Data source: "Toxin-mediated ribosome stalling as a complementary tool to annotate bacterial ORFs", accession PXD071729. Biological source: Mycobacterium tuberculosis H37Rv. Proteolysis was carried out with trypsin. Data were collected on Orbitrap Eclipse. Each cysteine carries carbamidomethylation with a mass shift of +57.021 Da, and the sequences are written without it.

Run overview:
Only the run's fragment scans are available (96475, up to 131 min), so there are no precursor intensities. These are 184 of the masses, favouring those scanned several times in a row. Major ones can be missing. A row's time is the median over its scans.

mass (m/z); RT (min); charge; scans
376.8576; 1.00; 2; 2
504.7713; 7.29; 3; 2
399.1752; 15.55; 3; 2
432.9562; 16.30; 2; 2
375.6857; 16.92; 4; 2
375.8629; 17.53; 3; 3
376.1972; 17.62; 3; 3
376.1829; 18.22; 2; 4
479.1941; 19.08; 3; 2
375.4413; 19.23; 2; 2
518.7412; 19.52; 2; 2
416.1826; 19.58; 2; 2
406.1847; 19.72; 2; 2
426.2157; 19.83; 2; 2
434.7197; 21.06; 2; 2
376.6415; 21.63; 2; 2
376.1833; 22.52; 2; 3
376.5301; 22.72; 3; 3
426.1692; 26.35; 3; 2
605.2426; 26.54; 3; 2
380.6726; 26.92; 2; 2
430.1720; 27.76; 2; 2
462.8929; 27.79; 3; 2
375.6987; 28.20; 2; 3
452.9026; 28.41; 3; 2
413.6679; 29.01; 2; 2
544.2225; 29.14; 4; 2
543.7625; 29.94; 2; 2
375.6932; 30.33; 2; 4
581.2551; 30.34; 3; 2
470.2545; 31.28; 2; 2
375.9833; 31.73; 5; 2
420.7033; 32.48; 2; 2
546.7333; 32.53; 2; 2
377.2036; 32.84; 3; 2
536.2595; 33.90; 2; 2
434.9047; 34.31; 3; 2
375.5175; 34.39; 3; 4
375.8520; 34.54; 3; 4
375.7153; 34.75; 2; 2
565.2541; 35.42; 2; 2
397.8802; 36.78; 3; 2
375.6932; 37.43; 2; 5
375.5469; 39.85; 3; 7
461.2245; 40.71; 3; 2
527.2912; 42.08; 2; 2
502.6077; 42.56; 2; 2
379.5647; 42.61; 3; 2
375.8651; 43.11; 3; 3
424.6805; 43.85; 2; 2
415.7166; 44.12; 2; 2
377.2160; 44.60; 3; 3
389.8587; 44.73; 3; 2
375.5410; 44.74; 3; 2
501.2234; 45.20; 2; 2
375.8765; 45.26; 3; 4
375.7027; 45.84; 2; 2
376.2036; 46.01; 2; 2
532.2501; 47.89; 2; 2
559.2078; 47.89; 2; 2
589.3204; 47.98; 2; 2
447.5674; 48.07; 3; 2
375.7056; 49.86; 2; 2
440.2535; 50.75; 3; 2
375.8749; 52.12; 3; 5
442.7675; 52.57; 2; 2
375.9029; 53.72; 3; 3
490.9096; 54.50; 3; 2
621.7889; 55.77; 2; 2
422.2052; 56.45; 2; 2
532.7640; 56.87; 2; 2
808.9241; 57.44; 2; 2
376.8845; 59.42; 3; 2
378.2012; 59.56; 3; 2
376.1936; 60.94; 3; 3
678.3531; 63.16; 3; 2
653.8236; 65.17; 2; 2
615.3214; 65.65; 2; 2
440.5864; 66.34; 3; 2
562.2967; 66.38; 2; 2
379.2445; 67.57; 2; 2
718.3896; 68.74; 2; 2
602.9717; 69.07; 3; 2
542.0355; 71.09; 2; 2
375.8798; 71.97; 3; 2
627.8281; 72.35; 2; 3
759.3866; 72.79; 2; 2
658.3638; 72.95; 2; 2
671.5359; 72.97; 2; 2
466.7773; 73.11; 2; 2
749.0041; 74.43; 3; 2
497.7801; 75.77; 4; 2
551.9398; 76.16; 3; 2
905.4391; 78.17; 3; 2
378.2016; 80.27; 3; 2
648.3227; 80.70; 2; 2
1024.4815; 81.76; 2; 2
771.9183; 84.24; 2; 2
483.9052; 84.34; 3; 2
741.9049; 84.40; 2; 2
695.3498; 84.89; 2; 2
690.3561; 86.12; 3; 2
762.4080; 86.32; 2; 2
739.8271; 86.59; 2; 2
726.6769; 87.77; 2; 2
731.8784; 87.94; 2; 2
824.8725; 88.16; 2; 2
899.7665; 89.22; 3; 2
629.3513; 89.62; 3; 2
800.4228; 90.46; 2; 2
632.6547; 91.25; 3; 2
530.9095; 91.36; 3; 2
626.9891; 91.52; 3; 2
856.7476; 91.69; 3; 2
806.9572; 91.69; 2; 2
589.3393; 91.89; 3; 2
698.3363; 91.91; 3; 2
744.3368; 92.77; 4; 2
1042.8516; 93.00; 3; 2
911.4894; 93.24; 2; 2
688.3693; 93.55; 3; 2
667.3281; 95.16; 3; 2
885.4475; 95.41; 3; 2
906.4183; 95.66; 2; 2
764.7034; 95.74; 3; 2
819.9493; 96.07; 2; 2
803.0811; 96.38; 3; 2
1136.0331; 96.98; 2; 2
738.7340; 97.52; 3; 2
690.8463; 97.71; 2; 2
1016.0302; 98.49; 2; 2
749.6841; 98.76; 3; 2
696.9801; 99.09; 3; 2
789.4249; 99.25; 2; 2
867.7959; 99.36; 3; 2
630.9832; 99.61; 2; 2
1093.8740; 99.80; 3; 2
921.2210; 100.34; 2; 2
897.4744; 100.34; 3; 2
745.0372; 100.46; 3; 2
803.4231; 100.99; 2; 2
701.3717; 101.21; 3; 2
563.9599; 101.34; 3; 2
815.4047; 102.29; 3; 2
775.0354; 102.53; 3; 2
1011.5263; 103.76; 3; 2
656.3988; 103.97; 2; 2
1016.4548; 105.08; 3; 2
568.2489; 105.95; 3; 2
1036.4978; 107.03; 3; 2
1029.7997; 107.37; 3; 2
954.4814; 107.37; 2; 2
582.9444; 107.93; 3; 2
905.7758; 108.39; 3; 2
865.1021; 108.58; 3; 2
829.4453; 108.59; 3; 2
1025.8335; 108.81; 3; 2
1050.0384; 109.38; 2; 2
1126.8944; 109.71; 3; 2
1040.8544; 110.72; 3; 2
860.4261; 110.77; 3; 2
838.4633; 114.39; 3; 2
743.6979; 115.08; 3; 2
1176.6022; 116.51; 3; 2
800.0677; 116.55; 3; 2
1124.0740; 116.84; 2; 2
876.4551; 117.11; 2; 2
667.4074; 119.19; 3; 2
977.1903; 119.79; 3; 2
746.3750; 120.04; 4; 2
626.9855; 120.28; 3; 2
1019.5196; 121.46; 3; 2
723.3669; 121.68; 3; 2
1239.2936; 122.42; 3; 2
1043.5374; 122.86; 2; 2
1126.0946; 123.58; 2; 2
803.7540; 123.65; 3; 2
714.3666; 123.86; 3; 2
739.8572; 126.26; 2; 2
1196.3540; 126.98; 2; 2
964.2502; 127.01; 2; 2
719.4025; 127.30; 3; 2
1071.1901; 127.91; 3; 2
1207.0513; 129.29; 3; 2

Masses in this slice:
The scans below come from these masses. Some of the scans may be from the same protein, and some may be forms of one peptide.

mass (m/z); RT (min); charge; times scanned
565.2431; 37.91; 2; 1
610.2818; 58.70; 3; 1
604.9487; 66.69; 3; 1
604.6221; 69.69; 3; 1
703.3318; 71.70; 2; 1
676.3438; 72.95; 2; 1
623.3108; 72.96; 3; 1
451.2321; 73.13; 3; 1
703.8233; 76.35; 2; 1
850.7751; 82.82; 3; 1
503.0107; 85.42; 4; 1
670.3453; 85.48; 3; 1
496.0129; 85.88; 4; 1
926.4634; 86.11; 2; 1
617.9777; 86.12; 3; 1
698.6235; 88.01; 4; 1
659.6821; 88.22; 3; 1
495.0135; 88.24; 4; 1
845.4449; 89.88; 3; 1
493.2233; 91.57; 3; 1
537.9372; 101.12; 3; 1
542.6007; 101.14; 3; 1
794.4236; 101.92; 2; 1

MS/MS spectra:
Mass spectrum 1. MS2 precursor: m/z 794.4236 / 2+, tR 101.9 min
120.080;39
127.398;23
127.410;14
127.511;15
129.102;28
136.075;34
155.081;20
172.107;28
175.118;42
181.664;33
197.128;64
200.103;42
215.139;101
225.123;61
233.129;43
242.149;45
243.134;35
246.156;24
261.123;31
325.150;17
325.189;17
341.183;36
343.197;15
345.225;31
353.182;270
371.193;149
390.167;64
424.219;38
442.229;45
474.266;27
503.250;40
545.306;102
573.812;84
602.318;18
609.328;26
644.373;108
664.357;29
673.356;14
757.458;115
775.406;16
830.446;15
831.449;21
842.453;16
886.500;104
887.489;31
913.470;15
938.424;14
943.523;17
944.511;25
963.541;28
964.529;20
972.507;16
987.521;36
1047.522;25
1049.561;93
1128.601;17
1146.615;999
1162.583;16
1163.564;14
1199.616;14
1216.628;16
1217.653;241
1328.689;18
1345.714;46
Interpreted peaks: y1 +R 175.118 | y2 +A 246.156 | y3 +V 345.225 | y4 +E 474.266 | y5 +A 545.306 | y6 +V 644.373 | y7 +L 757.458 | y8 +E 886.500 | y9 +Y 1049.561 | y10 +P 1146.615 | y10 2+ 573.812 | y11 +A 1217.653 | y11 2+ 609.328 | y12 +Q 1345.714 | y12 2+ 673.356 | b2 +EL 243.134 | b3 +Q 371.193 | b4 +A 442.229 | y10-H2O 1128.601 | y12-NH3 1328.689 | y12-H2O 2+ 664.357 | b2-H2O 225.123 | b3-H2O 353.182 | b4-H2O 424.219 | a2 215.139 | a3 343.197 | int. QA-CO 172.107 | int. QA 200.103 | int. PY-CO 233.129 | int. LQ 242.149 | int. PY 261.123 | int. PYE 390.167 | int. PYEL 503.250 | int. PYELV 602.318 | imm(Y) 136.075
Possible sequences:
- ELQAPYELVAEVAR [confident, 99%]

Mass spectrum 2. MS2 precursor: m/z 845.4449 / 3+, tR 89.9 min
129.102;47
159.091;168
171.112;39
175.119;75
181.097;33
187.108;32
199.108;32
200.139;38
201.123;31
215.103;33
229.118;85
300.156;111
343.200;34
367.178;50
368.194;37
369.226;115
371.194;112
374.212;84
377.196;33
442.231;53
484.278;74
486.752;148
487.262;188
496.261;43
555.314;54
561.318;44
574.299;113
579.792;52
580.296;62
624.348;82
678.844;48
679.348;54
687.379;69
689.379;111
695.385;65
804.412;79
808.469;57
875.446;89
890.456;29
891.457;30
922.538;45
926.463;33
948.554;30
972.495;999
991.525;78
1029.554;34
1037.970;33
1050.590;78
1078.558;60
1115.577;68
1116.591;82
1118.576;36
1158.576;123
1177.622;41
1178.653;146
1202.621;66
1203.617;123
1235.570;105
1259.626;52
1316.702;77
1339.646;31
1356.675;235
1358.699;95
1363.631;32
Interpreted peaks: y1 +R 175.119 | y3 +AM 377.196 | y5 +AL 561.318 | y6 +Q 689.379 | y7 +D 804.412 | y8 +A 875.446 | y9 +P 972.495 | y9 2+ 486.752 | y10 +W 1158.576 | y10 2+ 579.792 | y11 +T 1259.626 | y12 +P 1356.675 | y12 2+ 678.844 | y17 2+ 926.463 | b2 +LD 229.118 | b3 +A 300.156 | b4 +A 371.194 | b5 +L 484.278 | b6 +A 555.314 | b10 922.538 | b11 +Q 1050.590 | b12 +Q 1178.653 | y12-NH3 1339.646 | y23-NH3 2+ 1202.621 | a2 201.123 | a4 343.200 | int. PT-CO 171.112 | int. PT-H2O 181.097 | int. PT 199.108 | int. AK 200.139 | int. PAAQ 368.194 | imm(W) 159.091 | y10 2+ iso1 580.296 | y12 2+ iso1 679.348
Possible sequences:
- LDAALAKPAAQQPTWPADQALAMR [confident, 99%]

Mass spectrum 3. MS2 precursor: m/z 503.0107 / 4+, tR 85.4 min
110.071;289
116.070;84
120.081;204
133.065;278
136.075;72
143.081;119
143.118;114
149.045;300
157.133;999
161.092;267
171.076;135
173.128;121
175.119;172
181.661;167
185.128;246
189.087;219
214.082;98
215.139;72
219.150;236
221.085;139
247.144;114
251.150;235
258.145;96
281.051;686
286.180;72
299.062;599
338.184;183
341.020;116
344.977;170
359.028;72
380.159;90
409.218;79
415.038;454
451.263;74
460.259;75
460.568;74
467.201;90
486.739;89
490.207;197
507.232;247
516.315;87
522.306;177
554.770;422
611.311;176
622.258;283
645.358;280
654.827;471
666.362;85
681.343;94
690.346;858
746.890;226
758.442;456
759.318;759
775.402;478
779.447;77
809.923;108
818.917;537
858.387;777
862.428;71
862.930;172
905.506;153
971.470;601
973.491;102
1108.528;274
Interpreted peaks: y1 +R 175.119 | y3 +W[Dioxidation]N 507.232 | y4 +D 622.258 | y5 +H 759.318 | y5 2+ 380.159 | y6 +V 858.387 | y7 +L 971.470 | y8 +H 1108.528 | y8 2+ 554.770 | y9 2+ +L 611.311 | y10 2+ +S 654.827 | y11 2+ +A 690.346 | y11 3+ 460.568 | y12 2+ +L 746.890 | y13 2+ +G 775.402 | y14 2+ +S 818.917 | y15 2+ +S 862.428 | b2 +AL 185.128 | b3 +T 286.180 | y3-NH3 490.207 | y11-H2O 2+ 681.343 | a2 157.133 | int. TS-CO 161.092 | int. TS-H2O 171.076 | int. TS 189.087 | int. LT 215.139 | int. LH 251.150 | int. SGL 258.145 | int. SLH 338.184 | int. ASLH 409.218 | imm(H) 110.071
Possible sequences:
- ALTSSGLASLHLVHDW[Dioxidation]NR [fairly confident, 90%]

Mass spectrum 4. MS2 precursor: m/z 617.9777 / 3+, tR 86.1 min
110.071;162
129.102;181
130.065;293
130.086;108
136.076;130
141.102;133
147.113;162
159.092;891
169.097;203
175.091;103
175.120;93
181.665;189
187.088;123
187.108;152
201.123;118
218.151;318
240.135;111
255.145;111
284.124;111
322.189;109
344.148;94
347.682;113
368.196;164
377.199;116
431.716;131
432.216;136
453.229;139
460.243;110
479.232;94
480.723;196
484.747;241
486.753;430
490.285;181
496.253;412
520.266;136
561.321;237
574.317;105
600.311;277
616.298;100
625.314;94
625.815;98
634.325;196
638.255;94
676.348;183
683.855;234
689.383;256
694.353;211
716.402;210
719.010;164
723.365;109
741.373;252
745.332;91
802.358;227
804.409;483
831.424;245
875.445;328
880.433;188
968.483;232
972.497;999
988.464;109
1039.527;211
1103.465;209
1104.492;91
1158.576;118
Compared with scan 2, the neutral mass is about 682.40 Da lighter. The peaks in common include that scan's y3, y5, y6, y7, y8, y9, y9 2+ and y10. Moved by the same mass: scan 2's b10 to 240.135 (b3 here), b11 to 368.196 (b4 here), b12 to 496.253 (b5 here).
Interpreted peaks: y1 +R 175.120 | y3 +AM 377.199 | y4 +L 490.285 | y5 +A 561.321 | y6 +Q 689.383 | y7 +D 804.409 | y8 +A 875.445 | y9 +P 972.497 | y9 2+ 486.753 | y10 +W 1158.576 | b2 +PA 169.097 | b3 +A 240.135 | b4 +Q 368.196 | b5 +Q 496.253 | b7 +PT 694.353 | b8 +W 880.433 | b5-NH3 479.232 | b7-H2O 676.348 | a2 141.102 | int. PAD 284.124 | imm(W) 159.092
Possible sequences:
- PAAQQPTWPADQALAMR [confident, 99%]

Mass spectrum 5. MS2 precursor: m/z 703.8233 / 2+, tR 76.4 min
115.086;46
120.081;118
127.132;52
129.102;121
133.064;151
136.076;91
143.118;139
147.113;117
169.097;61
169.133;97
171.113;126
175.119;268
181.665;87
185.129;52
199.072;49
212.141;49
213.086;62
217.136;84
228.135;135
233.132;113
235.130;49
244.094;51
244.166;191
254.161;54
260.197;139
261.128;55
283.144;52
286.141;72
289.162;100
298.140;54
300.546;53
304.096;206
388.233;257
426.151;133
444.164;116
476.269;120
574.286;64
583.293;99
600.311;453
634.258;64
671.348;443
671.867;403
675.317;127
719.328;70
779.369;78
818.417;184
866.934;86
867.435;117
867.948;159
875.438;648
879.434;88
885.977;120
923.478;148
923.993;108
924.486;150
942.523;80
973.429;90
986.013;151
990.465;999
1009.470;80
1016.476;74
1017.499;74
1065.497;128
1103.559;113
Interpreted peaks: y1 +R 175.119 | y4 +AAA 388.233 | y6 +PD 600.311 | y7 +A 671.348 | y8 +F 818.417 | y9 +G 875.438 | y10 +N[Deamidated] 990.465 | y11 +I 1103.559 | y13 2+ +DM 675.317 | b3 +GDM 304.096 | int. AP 169.097 | int. PD 213.086 | int. IN[Deamidated]G 286.141 | imm(F) 120.081
Possible sequences:
- GDMIN[Deamidated]GFAPDAAAR [confident, 99%]

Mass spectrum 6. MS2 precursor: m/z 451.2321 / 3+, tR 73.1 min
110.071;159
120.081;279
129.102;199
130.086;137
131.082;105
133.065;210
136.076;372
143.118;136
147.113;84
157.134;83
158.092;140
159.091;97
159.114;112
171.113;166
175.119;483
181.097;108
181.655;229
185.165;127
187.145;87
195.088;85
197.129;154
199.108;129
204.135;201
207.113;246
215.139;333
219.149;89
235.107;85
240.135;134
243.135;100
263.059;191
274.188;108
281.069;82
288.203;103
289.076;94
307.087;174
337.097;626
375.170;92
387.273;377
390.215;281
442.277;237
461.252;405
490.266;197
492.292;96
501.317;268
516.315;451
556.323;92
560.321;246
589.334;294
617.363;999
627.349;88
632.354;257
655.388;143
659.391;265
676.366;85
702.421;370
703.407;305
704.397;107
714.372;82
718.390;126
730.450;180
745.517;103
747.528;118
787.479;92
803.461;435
Interpreted peaks: y1 +R 175.119 | y2 +V 274.188 | y3 +L 387.273 | y4 +N 501.317 | y5 +M 632.354 | b2 +AY 235.107 | y1-NH3 158.092 | a2 207.113 | imm(Y) 136.076
Possible sequences:
- AYANASAAMNLVR [confident, 99%]

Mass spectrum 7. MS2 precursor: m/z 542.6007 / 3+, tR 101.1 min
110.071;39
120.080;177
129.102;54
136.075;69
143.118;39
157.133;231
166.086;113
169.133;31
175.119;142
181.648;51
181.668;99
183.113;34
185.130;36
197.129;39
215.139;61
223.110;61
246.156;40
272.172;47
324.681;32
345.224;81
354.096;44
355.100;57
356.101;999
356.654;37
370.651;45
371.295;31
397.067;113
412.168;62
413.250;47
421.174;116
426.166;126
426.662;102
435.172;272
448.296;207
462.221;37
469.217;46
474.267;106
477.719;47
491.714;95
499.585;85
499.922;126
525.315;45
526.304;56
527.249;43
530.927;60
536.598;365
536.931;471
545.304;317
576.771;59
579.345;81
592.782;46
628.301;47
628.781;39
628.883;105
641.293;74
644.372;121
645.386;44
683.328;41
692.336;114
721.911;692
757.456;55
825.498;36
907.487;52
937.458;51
Relative to scan 1, this peptide measures about 37.95 Da heavier. The peaks in common include that scan's y1, y2, y3, y4, y5, y6 and y7. Shifted by that mass, divided by the ion's charge: that scan's y10 2+ to 592.782, y11 2+ to 628.301, y12 2+ to 692.336.
Interpreted peaks: y1 +R 175.119 | y2 +A 246.156 | y3 +V 345.224 | y4 +E 474.267 | y5 +A 545.304 | y6 +V 644.372 | y7 +L 757.456 | y10 2+ +PYE[Cation:Ca] 592.782 | y11 2+ +A 628.301 | y12 2+ +Q 692.336 | y13 3+ +L 499.585 | y12-H2O 2+ 683.328 | a2 215.139 | precursor-H2O 3+ 536.598 | imm(Y) 136.075 | y13 3+ iso1 499.922 | precursor-H2O 3+ iso1 536.931
Possible sequences:
- ELQAPYELVAEVAR and a calcium ion in place of two protons (+37.947 Da), position not fixed by the fragments [fairly confident, 90%]

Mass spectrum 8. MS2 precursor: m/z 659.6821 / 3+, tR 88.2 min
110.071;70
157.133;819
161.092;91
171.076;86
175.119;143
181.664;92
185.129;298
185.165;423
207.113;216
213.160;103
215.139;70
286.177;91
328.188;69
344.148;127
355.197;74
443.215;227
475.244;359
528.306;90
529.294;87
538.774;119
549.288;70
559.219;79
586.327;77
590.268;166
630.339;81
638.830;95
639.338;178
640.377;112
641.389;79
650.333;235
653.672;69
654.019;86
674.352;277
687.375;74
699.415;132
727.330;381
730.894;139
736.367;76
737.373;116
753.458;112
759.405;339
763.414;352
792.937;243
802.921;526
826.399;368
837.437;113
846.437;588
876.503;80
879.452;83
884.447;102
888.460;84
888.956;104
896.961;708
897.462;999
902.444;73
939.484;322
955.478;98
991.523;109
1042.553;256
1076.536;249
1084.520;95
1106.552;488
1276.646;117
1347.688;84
Against scan 3, the neutral mass is about 31.99 Da lighter. Recurring here: that scan's b2, b3 and y1. Shifted by that mass: that scan's y3 to 475.244, y4 to 590.268, y5 to 727.330, y6 to 826.399, y7 to 939.484.
Interpreted peaks: y1 +R 175.119 | y3 +WN 475.244 | y4 +D 590.268 | y5 +H 727.330 | y6 +V 826.399 | y7 +L 939.484 | y8 +H 1076.536 | y8 2+ 538.774 | y10 2+ +SL 638.830 | y11 +A 1347.688 | y11 2+ 674.352 | y12 2+ +L 730.894 | y13 2+ +G 759.405 | y14 2+ +S 802.921 | y15 2+ +S 846.437 | y16 2+ +T 896.961 | b2 +AL 185.129 | b3 +T 286.177 | y15-H2O 2+ 837.437 | b4-H2O 355.197 | a2 157.133 | int. LT 215.139 | imm(H) 110.071 | y16 2+ iso1 897.462
Possible sequences:
- ALTSSGLASLHLVHDWNR [confident, 99%]
Probable co-eluting peptide: VIDDIITM[Oxidation]LNR (2+), giving b2 213.160 | b3 328.188 | b4 443.215 | y5 650.333 | y6 763.414 | y7 876.503 | y8 991.523 | y9 1106.552

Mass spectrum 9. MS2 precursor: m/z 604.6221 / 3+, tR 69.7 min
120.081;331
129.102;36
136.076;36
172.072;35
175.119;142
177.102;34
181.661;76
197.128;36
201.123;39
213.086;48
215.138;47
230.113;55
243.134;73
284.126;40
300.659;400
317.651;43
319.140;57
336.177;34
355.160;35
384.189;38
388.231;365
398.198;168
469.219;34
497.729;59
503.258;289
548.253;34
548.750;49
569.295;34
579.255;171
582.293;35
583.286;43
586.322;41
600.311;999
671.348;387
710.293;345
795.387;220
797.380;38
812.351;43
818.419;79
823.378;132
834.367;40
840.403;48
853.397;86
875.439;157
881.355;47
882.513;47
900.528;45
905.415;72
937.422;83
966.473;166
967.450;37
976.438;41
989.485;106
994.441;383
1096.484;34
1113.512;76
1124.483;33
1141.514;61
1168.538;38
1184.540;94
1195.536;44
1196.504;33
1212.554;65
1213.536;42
Relative to scan 5, the neutral mass is about 405.21 Da heavier. Shared peaks include that scan's y1, y4, y6, y7, y8 and y9.
Interpreted peaks: y1 +R 175.119 | y4 +AAA 388.231 | y5 +D 503.258 | y6 +P 600.311 | y6 2+ 300.659 | y7 +A 671.348 | y7 2+ 336.177 | y8 +F 818.419 | y9 +G 875.439 | y10 +N 989.485 | b5 579.255 | b6 +M 710.293 | b7 +I 823.378 | b8 +N 937.422 | b8 2+ 469.219 | b9 +G 994.441 | b9 2+ 497.729 | b10 +F 1141.514 | b11 +A 1212.554 | y6-H2O 582.293 | y6-NH3 583.286 | b9-H2O 976.438 | b10-NH3 1124.483 | b11-NH3 1195.536 | a7 795.387 | a10 1113.512 | int. NG 172.072 | int. PD 213.086 | int. APD 284.126 | int. NGF 319.140 | int. APDA 355.160 | imm(F) 120.081 | imm(Y) 136.076
Possible sequences:
- SYRGDMINGFAPDAAAR [confident, 99%]

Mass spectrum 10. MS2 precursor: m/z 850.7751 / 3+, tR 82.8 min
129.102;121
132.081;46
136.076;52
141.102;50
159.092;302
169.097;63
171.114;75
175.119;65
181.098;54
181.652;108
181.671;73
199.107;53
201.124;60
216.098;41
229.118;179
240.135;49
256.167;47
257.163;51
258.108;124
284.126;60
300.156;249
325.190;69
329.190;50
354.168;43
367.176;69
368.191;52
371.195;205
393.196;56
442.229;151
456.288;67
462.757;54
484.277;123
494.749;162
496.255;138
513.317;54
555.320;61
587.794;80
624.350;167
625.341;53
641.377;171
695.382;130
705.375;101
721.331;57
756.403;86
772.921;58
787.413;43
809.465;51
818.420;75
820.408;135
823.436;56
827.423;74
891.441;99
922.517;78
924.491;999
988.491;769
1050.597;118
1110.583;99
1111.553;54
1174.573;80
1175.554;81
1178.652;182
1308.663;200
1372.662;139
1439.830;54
Relative to scan 2, the neutral mass is about 15.99 Da heavier. The peaks in common include scan 2's b2, b3, b4, b5, b6, b11, b12 and y1. Shifted by that mass: scan 2's y3 to 393.196, y6 to 705.375, y7 to 820.408, y8 to 891.441, y9 to 988.491.
Interpreted peaks: y1 +R 175.119 | y3 +AM[Oxidation] 393.196 | y6 +QAL 705.375 | y7 +D 820.408 | y8 +A 891.441 | y9 +P 988.491 | y9 2+ 494.749 | y10 +W 1174.573 | y10 2+ 587.794 | y12 +PT 1372.662 | b2 +LD 229.118 | b3 +A 300.156 | b4 +A 371.195 | b5 +L 484.277 | b6 +A 555.320 | b11 1050.597 | b12 +Q 1178.652 | y5-CH4SO 513.317 | y6-CH4SO 641.377 | y7-CH4SO 756.403 | y9-CH4SO 924.491 | b15-H2O 2+ 772.921 | a2 201.124 | int. PA-CO 141.102 | int. PA 169.097 | int. PT-CO 171.114 | int. PT-H2O 181.098 | int. PT 199.107 | int. PAA 240.135 | int. AAL 256.167 | int. DAA 258.108 | int. PAD 284.126 | int. PAAQQ 496.255 | imm(W) 159.092
Possible sequences:
- LDAALAKPAAQQPTWPADQALAM[Oxidation]R [confident, 99%]

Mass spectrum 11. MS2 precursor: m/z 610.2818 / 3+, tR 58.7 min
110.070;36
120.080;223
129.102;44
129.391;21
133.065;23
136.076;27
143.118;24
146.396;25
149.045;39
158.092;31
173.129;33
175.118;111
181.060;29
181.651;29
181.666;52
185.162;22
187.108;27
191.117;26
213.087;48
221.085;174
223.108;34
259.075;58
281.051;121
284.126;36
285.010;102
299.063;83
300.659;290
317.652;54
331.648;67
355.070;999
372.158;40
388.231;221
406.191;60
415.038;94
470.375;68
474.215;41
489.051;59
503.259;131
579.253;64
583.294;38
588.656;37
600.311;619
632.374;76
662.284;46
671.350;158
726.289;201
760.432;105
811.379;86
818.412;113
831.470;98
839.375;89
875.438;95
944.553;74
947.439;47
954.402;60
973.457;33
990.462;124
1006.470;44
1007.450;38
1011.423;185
Relative to scan 9, the neutral mass is about 16.98 Da heavier. Shared peaks include that scan's y1, y4, y5, y6, y6 2+, y7, y8 and y9. Moved by the same mass: that scan's b8 to 954.402, b9 to 1011.423.
Interpreted peaks: y1 +R 175.118 | y4 +AAA 388.231 | y5 +D 503.259 | y6 +P 600.311 | y6 2+ 300.659 | y7 +A 671.350 | y8 +F 818.412 | y9 +G 875.438 | y10 +N[Deamidated] 990.462 | b5 579.253 | b6 +M[Oxidation] 726.289 | b7 +I 839.375 | b8 +N[Deamidated] 954.402 | b9 +G 1011.423 | y1-NH3 158.092 | a2 223.108 | a7 811.379 | int. PD 213.087 | int. APD 284.126 | imm(F) 120.080 | imm(Y) 136.076
Possible sequences:
- SYRGDM[Oxidation]IN[Deamidated]GFAPDAAAR [confident, 99%]

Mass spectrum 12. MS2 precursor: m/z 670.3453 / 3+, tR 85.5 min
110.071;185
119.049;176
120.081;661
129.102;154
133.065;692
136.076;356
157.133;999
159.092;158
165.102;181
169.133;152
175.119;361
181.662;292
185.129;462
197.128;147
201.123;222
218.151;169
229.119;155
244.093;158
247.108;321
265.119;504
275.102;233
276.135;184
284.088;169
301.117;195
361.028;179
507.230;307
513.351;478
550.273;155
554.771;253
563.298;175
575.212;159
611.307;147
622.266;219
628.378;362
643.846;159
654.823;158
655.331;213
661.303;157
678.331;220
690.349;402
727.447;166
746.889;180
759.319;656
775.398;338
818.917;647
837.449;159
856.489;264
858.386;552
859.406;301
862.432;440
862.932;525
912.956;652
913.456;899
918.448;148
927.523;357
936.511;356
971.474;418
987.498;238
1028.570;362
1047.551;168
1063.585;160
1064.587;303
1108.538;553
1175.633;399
Same neutral mass as scan 3, in a different charge state and at about the same time. Shared peaks include that scan's y8 2+, y9 2+, y10 2+, y11 2+, y12 2+, y13 2+, y14 2+ and y15 2+.
Interpreted peaks: y1 +R 175.119 | y3 +W[Dioxidation]N 507.230 | y4 +D 622.266 | y5 +H 759.319 | y6 +V 858.386 | y7 +L 971.474 | y8 +H 1108.538 | y8 2+ 554.771 | y9 2+ +L 611.307 | y10 2+ +S 654.823 | y11 2+ +A 690.349 | y12 2+ +L 746.889 | y13 2+ +G 775.398 | y14 2+ +S 818.917 | y15 2+ +S 862.432 | y16 2+ +T 912.956 | b2 +AL 185.129 | a2 157.133 | imm(H) 110.071 | imm(W) 159.092 | y15 2+ iso1 862.932 | y16 2+ iso1 913.456
Possible sequences:
- ALTSSGLASLHLVHDW[Dioxidation]NR [fairly confident, 85%]

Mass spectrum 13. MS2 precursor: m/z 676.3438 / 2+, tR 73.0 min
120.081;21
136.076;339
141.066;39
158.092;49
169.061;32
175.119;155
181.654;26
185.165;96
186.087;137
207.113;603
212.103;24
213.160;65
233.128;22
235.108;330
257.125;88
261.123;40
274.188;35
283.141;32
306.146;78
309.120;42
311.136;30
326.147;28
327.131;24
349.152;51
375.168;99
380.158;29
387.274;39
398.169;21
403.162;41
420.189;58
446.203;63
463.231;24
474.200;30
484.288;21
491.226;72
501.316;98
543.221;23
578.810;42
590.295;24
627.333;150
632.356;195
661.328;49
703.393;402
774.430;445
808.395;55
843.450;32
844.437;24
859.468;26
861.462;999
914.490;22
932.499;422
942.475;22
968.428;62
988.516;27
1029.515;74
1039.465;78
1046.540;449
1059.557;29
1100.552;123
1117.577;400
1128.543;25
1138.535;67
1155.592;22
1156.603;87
Same neutral mass as scan 6, in a different charge state and at about the same time. The peaks in common include scan 6's b2, y1, y2, y3, y4 and y5.
Interpreted peaks: y1 +R 175.119 | y2 +V 274.188 | y3 +L 387.274 | y4 +N 501.316 | y5 +M 632.356 | y6 +A 703.393 | y7 +A 774.430 | y8 +S 861.462 | y9 +A 932.499 | y10 +N 1046.540 | y11 +A 1117.577 | b2 +AY 235.108 | b3 +A 306.146 | b4 +N 420.189 | b5 +A 491.226 | y1-NH3 158.092 | y4-NH3 484.288 | y8-H2O 843.450 | y8-NH3 844.437 | y9-H2O 914.490 | y10-NH3 1029.515 | y11-NH3 1100.552 | b4-NH3 403.162 | b5-NH3 474.200 | a2 207.113 | a5 463.231 | int. AN 186.087 | int. ANA 257.125 | int. YAN 349.152 | imm(Y) 136.076
Possible sequences:
- AYANASAAMNLVR [confident, 99%]
Probable co-eluting peptide: VIVACFASNVDR (2+), giving b2 213.160 | y6 661.328 | y7 808.395 | y8 968.428 | y9 1039.465 | y10 1138.535

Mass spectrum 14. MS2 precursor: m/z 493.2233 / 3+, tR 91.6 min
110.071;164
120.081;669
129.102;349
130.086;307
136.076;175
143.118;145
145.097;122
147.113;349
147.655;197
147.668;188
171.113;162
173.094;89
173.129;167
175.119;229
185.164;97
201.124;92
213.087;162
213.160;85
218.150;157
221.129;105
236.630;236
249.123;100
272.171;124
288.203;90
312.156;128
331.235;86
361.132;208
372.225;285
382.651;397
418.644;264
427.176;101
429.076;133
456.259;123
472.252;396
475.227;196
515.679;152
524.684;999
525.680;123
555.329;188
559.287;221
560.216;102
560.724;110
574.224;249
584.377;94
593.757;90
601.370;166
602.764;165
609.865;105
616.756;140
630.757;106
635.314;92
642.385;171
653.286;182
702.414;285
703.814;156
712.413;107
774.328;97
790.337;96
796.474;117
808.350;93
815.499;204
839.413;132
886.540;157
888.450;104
Interpreted peaks: y1 +K 147.113 | y2 +A 218.150 | y3 +L 331.235 | y6 +PDV 642.385 | y10 2+ 602.764 | y11 2+ +T 653.286 | y12 2+ +T 703.814 | b2 +AT 173.094 | y1-H2O 129.102 | y1-NH3 130.086 | y2-NH3 201.124 | y10-H2O 2+ 593.757 | a2 145.097 | int. PDV 312.156 | imm(F) 120.081
Possible sequences:
- ATTFFDDPDVLAK with a calcium ion in place of two protons (+37.947 Da) (unlocalised) [fairly confident, 90%]

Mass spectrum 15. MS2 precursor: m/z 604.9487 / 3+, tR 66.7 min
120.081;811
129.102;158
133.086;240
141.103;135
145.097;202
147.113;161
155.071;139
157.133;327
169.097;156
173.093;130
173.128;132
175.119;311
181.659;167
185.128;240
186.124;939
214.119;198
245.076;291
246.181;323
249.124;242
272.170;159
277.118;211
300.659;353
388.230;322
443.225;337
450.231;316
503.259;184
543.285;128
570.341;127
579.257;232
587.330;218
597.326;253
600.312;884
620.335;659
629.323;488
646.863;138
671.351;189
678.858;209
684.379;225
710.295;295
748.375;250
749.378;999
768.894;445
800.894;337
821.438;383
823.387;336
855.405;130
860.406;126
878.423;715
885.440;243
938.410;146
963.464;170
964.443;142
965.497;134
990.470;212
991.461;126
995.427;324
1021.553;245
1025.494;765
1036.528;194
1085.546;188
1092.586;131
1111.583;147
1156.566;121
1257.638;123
Compared with scan 9, this peptide measures about 0.98 Da heavier. The peaks in common include scan 9's b6, b7, y1, y4, y5, y6, y6 2+ and y7. Shifted by that mass: scan 9's b8 to 938.410, b9 to 995.427, y10 to 990.470.
Interpreted peaks: y1 +R 175.119 | y4 +AAA 388.230 | y5 +D 503.259 | y6 +P 600.312 | y6 2+ 300.659 | y7 +A 671.351 | y10 +N[Deamidated]GF 990.470 | b5 579.257 | b6 +M 710.295 | b7 +I 823.387 | b8 +N[Deamidated] 938.410 | b9 +G 995.427 | y11-H2O 1085.546 | int. AAA 214.119 | imm(F) 120.081
Possible sequences:
- SYRGDMIN[Deamidated]GFAPDAAAR [confident, 99%]

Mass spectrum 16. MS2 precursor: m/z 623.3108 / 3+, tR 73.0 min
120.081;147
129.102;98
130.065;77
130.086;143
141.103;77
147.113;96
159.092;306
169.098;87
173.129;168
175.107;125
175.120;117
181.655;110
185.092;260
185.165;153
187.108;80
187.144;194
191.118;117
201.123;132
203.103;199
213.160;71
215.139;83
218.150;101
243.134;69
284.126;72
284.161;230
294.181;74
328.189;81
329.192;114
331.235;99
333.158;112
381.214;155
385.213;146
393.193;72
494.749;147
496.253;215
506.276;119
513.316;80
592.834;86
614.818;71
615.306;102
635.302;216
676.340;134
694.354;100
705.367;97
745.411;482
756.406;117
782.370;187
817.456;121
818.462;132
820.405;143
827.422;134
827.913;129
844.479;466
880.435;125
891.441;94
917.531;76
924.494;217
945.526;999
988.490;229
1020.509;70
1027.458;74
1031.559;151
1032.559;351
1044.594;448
Against scan 4, this peptide measures about 16.00 Da heavier. Shared peaks include that scan's b2, b5, b7, b8 and y1. Shifted by that mass: that scan's y3 to 393.193, y4 to 506.276, y6 to 705.367, y7 to 820.405, y8 to 891.441.
Interpreted peaks: y1 +R 175.120 | y3 +AM[Oxidation] 393.193 | y4 +L 506.276 | y6 +QA 705.367 | y7 +D 820.405 | y8 +A 891.441 | y9 +P 988.490 | y9 2+ 494.749 | b2 +PA 169.098 | b5 +AQQ 496.253 | b7 +PT 694.354 | b8 +W 880.435 | y3-CH4SO 329.192 | y5-CH4SO 513.316 | y7-CH4SO 756.406 | y9-CH4SO 924.494 | b7-H2O 676.340 | a2 141.103 | int. PAD 284.126 | imm(W) 159.092
Possible sequences:
- PAAQQPTWPADQALAM[Oxidation]R [confident, 99%]

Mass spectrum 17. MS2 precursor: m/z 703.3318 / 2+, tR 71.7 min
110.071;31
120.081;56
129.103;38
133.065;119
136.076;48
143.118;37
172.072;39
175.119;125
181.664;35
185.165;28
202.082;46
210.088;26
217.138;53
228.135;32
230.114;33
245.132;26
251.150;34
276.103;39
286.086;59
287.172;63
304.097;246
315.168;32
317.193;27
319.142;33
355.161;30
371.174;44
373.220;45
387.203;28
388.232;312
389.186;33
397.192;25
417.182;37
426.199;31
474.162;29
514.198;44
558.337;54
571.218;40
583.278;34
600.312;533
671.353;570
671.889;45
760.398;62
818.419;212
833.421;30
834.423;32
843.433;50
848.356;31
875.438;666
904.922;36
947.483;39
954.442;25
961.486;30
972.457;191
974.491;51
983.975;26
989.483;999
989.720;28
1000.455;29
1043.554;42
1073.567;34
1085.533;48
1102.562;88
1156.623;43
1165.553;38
Compared with scan 5, this peptide measures about 0.98 Da lighter. The peaks in common include scan 5's b3, y1, y4, y6, y7, y8 and y9. Shifted by that mass: scan 5's y10 to 989.483, y11 to 1102.562.
Interpreted peaks: y1 +R 175.119 | y3 +AA 317.193 | y4 +A 388.232 | y6 +PD 600.312 | y7 +A 671.353 | y8 +F 818.419 | y9 +G 875.438 | y10 +N 989.483 | y11 +I 1102.562 | b3 +GDM 304.097 | b4 +I 417.182 | y10-NH3 972.457 | y11-NH3 1085.533 | b3-H2O 286.086 | b5-NH3 514.198 | b6-NH3 571.218 | a3 276.103 | a4 389.186 | int. NG 172.072 | int. MI-CO 217.138 | int. IN 228.135 | int. MI 245.132 | int. NGF 319.142 | int. APDA 355.161 | int. PDAAA 426.199 | imm(F) 120.081
Possible sequences:
- GDMINGFAPDAAAR [confident, 99%]
Probable co-eluting peptide: SGGIVTQEAPIHVSNVM[Oxidation]VVDSDGKPTR (4+), giving b3 202.082 | b4 315.168 | y3 373.220 | y5 558.337 | y7 760.398 | y9 974.491 | y10 1073.567

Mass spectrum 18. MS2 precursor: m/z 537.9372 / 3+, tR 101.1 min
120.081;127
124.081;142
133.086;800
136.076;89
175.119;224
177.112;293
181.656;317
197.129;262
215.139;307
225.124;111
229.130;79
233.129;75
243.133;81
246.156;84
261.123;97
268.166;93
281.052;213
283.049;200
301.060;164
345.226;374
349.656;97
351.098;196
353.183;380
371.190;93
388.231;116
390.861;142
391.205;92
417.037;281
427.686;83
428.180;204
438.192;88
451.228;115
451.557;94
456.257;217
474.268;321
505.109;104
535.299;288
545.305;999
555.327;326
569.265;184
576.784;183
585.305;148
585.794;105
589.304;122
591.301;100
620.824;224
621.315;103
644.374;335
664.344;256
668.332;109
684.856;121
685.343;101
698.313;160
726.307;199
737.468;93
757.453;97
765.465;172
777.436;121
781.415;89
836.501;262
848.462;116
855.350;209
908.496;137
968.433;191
Relative to scan 1, this peptide measures about 23.96 Da heavier. Shared peaks include scan 1's b3, y1, y2, y3, y4, y5, y6 and y7. Moved by the same mass, divided by the ion's charge: that scan's y10 2+ to 585.794, y11 2+ to 621.315, y12 2+ to 685.343.
Interpreted peaks: y1 +R 175.119 | y2 +A 246.156 | y3 +V 345.226 | y4 +E 474.268 | y5 +A 545.305 | y6 +V 644.374 | y7 +L 757.453 | y10 2+ +PYE[Cation:Al] 585.794 | y11 2+ +A 621.315 | y12 2+ +Q 685.343 | b2 +EL 243.133 | b3 +Q 371.190 | b7 855.350 | b8 +L 968.433 | y2-NH3 229.130 | y4-H2O 456.257 | y10-H2O 2+ 576.784 | b2-H2O 225.124 | b3-H2O 353.183 | a2 215.139 | imm(Y) 136.076
Possible sequences:
- ELQAPYELVAEVAR + an aluminium ion in place of three protons (+23.958 Da) (site open) [fairly confident, 90%]

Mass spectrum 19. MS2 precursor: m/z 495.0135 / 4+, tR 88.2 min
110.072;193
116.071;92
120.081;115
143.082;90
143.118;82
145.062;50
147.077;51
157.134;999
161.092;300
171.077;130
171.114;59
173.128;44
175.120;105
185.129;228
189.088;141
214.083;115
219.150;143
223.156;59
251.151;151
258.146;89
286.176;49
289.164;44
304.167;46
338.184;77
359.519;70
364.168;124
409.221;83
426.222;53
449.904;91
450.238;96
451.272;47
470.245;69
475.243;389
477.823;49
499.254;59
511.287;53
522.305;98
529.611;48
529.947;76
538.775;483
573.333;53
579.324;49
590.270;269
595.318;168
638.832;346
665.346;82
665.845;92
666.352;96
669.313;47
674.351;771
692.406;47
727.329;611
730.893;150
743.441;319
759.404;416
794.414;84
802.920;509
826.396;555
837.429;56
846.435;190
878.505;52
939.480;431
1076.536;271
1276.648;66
Same neutral mass as scan 8, in a different charge state and at about the same time. The peaks in common include scan 8's y8, y8 2+, y10 2+, y11 2+, y12 2+, y13 2+, y14 2+ and y15 2+.
Interpreted peaks: y1 +R 175.120 | y2 +N 289.164 | y3 +W 475.243 | y4 +D 590.270 | y5 +H 727.329 | y5 2+ 364.168 | y6 +V 826.396 | y7 +L 939.480 | y7 2+ 470.245 | y8 +H 1076.536 | y8 2+ 538.775 | y8 3+ 359.519 | y9 2+ +L 595.318 | y10 +S 1276.648 | y10 2+ 638.832 | y10 3+ 426.222 | y11 2+ +A 674.351 | y11 3+ 449.904 | y12 2+ +L 730.893 | y13 2+ +G 759.404 | y14 2+ +S 802.920 | y15 2+ +S 846.435 | b2 +AL 185.129 | b3 +T 286.176 | y11-H2O 2+ 665.346 | y14-NH3 2+ 794.414 | y15-H2O 2+ 837.429 | b6-H2O 499.254 | a2 157.134 | int. GL-CO 143.118 | int. SG 145.062 | int. TS-CO 161.092 | int. TS-H2O 171.077 | int. GL 171.114 | int. TS 189.088 | int. LH-CO 223.156 | int. LH 251.151 | int. SGL 258.146 | int. SLH 338.184 | int. ASLH 409.221 | imm(H) 110.072 | y11 3+ iso1 450.238 | y11-H2O 2+ iso1 665.845 | y11-H2O 2+ iso2 666.352
Possible sequences:
- ALTSSGLASLHLVHDWNR [confident, 99%]

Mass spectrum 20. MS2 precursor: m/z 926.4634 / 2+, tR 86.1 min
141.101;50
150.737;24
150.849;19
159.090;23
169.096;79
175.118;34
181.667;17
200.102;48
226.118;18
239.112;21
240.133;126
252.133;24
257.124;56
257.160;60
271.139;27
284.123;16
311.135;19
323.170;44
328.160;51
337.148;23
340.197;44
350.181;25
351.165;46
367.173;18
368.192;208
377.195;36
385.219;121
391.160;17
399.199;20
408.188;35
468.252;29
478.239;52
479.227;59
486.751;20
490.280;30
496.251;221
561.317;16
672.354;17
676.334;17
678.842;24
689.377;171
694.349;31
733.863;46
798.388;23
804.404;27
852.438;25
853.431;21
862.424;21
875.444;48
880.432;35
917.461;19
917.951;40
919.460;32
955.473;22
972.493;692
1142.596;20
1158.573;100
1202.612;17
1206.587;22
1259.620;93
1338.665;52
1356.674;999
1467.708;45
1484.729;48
The same neutral mass as scan 4, at another charge and at about the same time. Recurring here: that scan's y4, y5, y6, y7, y8, y9, y9 2+ and y10.
Interpreted peaks: y1 +R 175.118 | y3 +AM 377.195 | y4 +L 490.280 | y5 +A 561.317 | y6 +Q 689.377 | y7 +D 804.404 | y8 +A 875.444 | y9 +P 972.493 | y9 2+ 486.751 | y10 +W 1158.573 | y11 +T 1259.620 | y12 +P 1356.674 | y12 2+ 678.842 | y13 +Q 1484.729 | b2 +PA 169.096 | b3 +A 240.133 | b4 +Q 368.192 | b5 +Q 496.251 | b7 +PT 694.349 | b8 +W 880.432 | y6-NH3 672.354 | y9-NH3 955.473 | y12-H2O 1338.665 | y13-NH3 1467.708 | y13-H2O 2+ 733.863 | y14-NH3 2+ 798.388 | b4-H2O 350.181 | b4-NH3 351.165 | b5-H2O 478.239 | b5-NH3 479.227 | b7-H2O 676.334 | b8-H2O 862.424 | a2 141.101 | a4 340.197 | a8 852.438 | precursor-H2O 2+ 917.461 | precursor-NH3 2+ 917.951 | int. AQ 200.102 | int. QP 226.118 | int. QQ 257.124 | int. AAQ 271.139 | int. PAD 284.123 | int. AQQ 328.160 | int. AAQQ 399.199 | imm(W) 159.090
Possible sequences:
- PAAQQPTWPADQALAMR [confident, 99%]

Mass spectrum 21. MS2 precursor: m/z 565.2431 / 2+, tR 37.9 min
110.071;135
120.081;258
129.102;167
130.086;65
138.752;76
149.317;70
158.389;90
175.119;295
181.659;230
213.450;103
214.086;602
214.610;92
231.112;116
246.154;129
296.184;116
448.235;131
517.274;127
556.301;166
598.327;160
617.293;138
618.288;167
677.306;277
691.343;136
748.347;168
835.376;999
Interpreted peaks: y1 +R 175.119 | y5 517.274 | y6 +C 677.306 | y7 +A 748.347 | y8 +S 835.376 | b2-CH4SO 231.112 | imm(F) 120.081
Possible sequences:
- FM[Oxidation]SACGVADR [confident, 99%]

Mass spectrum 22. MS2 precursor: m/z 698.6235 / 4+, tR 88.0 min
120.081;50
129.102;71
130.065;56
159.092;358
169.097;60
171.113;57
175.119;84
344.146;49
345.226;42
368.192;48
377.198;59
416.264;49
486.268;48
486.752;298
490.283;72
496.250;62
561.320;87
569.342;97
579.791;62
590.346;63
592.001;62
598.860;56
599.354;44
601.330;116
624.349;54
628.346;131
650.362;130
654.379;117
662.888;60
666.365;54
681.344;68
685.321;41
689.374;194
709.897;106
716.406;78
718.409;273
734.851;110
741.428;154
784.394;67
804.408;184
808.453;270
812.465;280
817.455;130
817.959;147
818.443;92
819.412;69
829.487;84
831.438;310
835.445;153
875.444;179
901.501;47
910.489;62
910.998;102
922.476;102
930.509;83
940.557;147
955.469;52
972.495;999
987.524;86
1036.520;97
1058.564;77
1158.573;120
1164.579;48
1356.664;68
Relative to scan 2, this peptide measures about 257.15 Da heavier. Recurring here: that scan's y6, y7, y8, y9, y9 2+, y10, y10 2+ and y12. Shifted by that mass: that scan's b2 to 486.268 (b4 here), b4 to 628.346 (b6 here), b5 to 741.428 (b7 here), b6 to 812.465 (b8 here).
Interpreted peaks: y1 +R 175.119 | y3 +AM 377.198 | y4 +L 490.283 | y5 +A 561.320 | y6 +Q 689.374 | y7 +D 804.408 | y8 +A 875.444 | y9 +P 972.495 | y9 2+ 486.752 | y10 +W 1158.573 | y10 2+ 579.791 | y12 +PT 1356.664 | b4 486.268 | b6 +AA 628.346 | b7 +L 741.428 | b8 +A 812.465 | b9 +K 940.557 | b12 2+ +PAA 590.346 | b13 2+ +Q 654.379 | b14 2+ +Q 718.409 | b16 2+ +PT 817.455 | b17 2+ +W 910.489 | y9-NH3 955.469 | b14-NH3 2+ 709.897 | b16-H2O 2+ 808.453 | b17-H2O 2+ 901.501 | int. PA 169.097 | int. PAAQ 368.192 | int. PAAQQ 496.250 | imm(W) 159.092 | b16 2+ iso1 817.959 | b17 2+ iso1 910.998
Possible sequences:
- TRLDAALAKPAAQQPTWPADQALAMR [confident, 99%]

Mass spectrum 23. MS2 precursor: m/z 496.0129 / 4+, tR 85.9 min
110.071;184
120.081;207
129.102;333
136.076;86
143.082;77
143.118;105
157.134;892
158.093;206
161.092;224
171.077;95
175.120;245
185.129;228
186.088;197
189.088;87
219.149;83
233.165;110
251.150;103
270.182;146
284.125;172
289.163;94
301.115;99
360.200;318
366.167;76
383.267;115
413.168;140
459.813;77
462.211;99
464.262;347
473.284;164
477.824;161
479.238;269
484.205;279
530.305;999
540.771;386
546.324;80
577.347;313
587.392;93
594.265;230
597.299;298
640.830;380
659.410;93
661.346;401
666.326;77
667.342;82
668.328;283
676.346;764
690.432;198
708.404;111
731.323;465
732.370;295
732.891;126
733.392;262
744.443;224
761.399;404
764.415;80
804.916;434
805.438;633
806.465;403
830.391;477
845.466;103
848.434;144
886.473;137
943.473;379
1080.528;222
Relative to scan 19, this peptide measures about 4.00 Da heavier. Recurring here: that scan's b2, y1 and y2. Moved by the same mass, divided by the ion's charge: that scan's y3 to 479.238, y4 to 594.265, y5 to 731.323, y5 2+ to 366.167, y6 to 830.391.
Interpreted peaks: y1 +R 175.120 | y2 +N 289.163 | y3 +W[Trp->Kynurenin] 479.238 | y4 +D 594.265 | y5 +H 731.323 | y5 2+ 366.167 | y6 +V 830.391 | y7 +L 943.473 | y8 +H 1080.528 | y8 2+ 540.771 | y10 2+ +SL 640.830 | y11 2+ +A 676.346 | y12 2+ +L 732.891 | y13 2+ +G 761.399 | y14 2+ +S 804.916 | y15 2+ +S 848.434 | b2 +AL 185.129 | y1-NH3 158.093 | y3-NH3 462.211 | y11-H2O 2+ 667.342 | a2 157.134 | int. TS-CO 161.092 | int. TS-H2O 171.077 | int. TS 189.088 | int. LH 251.150 | imm(H) 110.071
Possible sequences:
- ALTSSGLASLHLVHDW[Trp->Kynurenin]NR [fairly confident, 90%]

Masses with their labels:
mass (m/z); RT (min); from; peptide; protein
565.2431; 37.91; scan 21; FM[Oxidation]SACGVADR; aroG
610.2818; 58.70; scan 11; SYRGDM[Oxidation]IN[Deamidated]GFAPDAAAR; aroG
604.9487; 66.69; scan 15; SYRGDMIN[Deamidated]GFAPDAAAR; aroG
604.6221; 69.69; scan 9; SYRGDMINGFAPDAAAR; aroG
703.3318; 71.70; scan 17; GDMINGFAPDAAAR; aroG
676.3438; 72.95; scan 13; AYANASAAMNLVR; aroG
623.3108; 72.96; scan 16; PAAQQPTWPADQALAM[Oxidation]R; aroG
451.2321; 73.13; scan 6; AYANASAAMNLVR; aroG
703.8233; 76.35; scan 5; GDMIN[Deamidated]GFAPDAAAR; aroG
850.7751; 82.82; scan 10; LDAALAKPAAQQPTWPADQALAM[Oxidation]R; aroG
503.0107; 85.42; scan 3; ALTSSGLASLHLVHDW[Dioxidation]NR; aroG
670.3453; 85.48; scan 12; ALTSSGLASLHLVHDW[Dioxidation]NR; aroG
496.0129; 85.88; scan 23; ALTSSGLASLHLVHDW[Trp->Kynurenin]NR; aroG
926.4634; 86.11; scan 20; PAAQQPTWPADQALAMR; aroG
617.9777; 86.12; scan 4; PAAQQPTWPADQALAMR; aroG
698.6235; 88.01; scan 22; TRLDAALAKPAAQQPTWPADQALAMR; aroG
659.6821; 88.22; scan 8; ALTSSGLASLHLVHDWNR; aroG
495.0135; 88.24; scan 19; ALTSSGLASLHLVHDWNR; aroG
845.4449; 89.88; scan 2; LDAALAKPAAQQPTWPADQALAMR; aroG
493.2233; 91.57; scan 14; ATTFFDDPDVLAK with a calcium ion in place of two protons (+37.947 Da); the site is not settled; pdxS
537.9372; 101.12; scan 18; ELQAPYELVAEVAR + an aluminium ion in place of three protons (+23.958 Da) (site open); pdxS
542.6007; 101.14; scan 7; ELQAPYELVAEVAR + a calcium ion in place of two protons (+37.947 Da) (site open); pdxS
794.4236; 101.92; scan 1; ELQAPYELVAEVAR; pdxS

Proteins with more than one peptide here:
- Scans 1, 7, 14 and 18: 2 peptides of Pyridoxal 5'-phosphate synthase subunit PdxS (pdxS, P9WII9). These scans cover residues 193-206 and 259-271 of its 299 residues.
- Scans 2, 3, 4, 5, 6, 8, 9, 10, 11, 12, 13, 15, 16, 17, 19, 20, 21, 22 and 23: 8 peptides of Phospho-2-dehydro-3-deoxyheptonate aldolase AroG (aroG, O53512). These scans cover residues 24-49, 146-162, 172-202 and 227-236 of its 462 residues.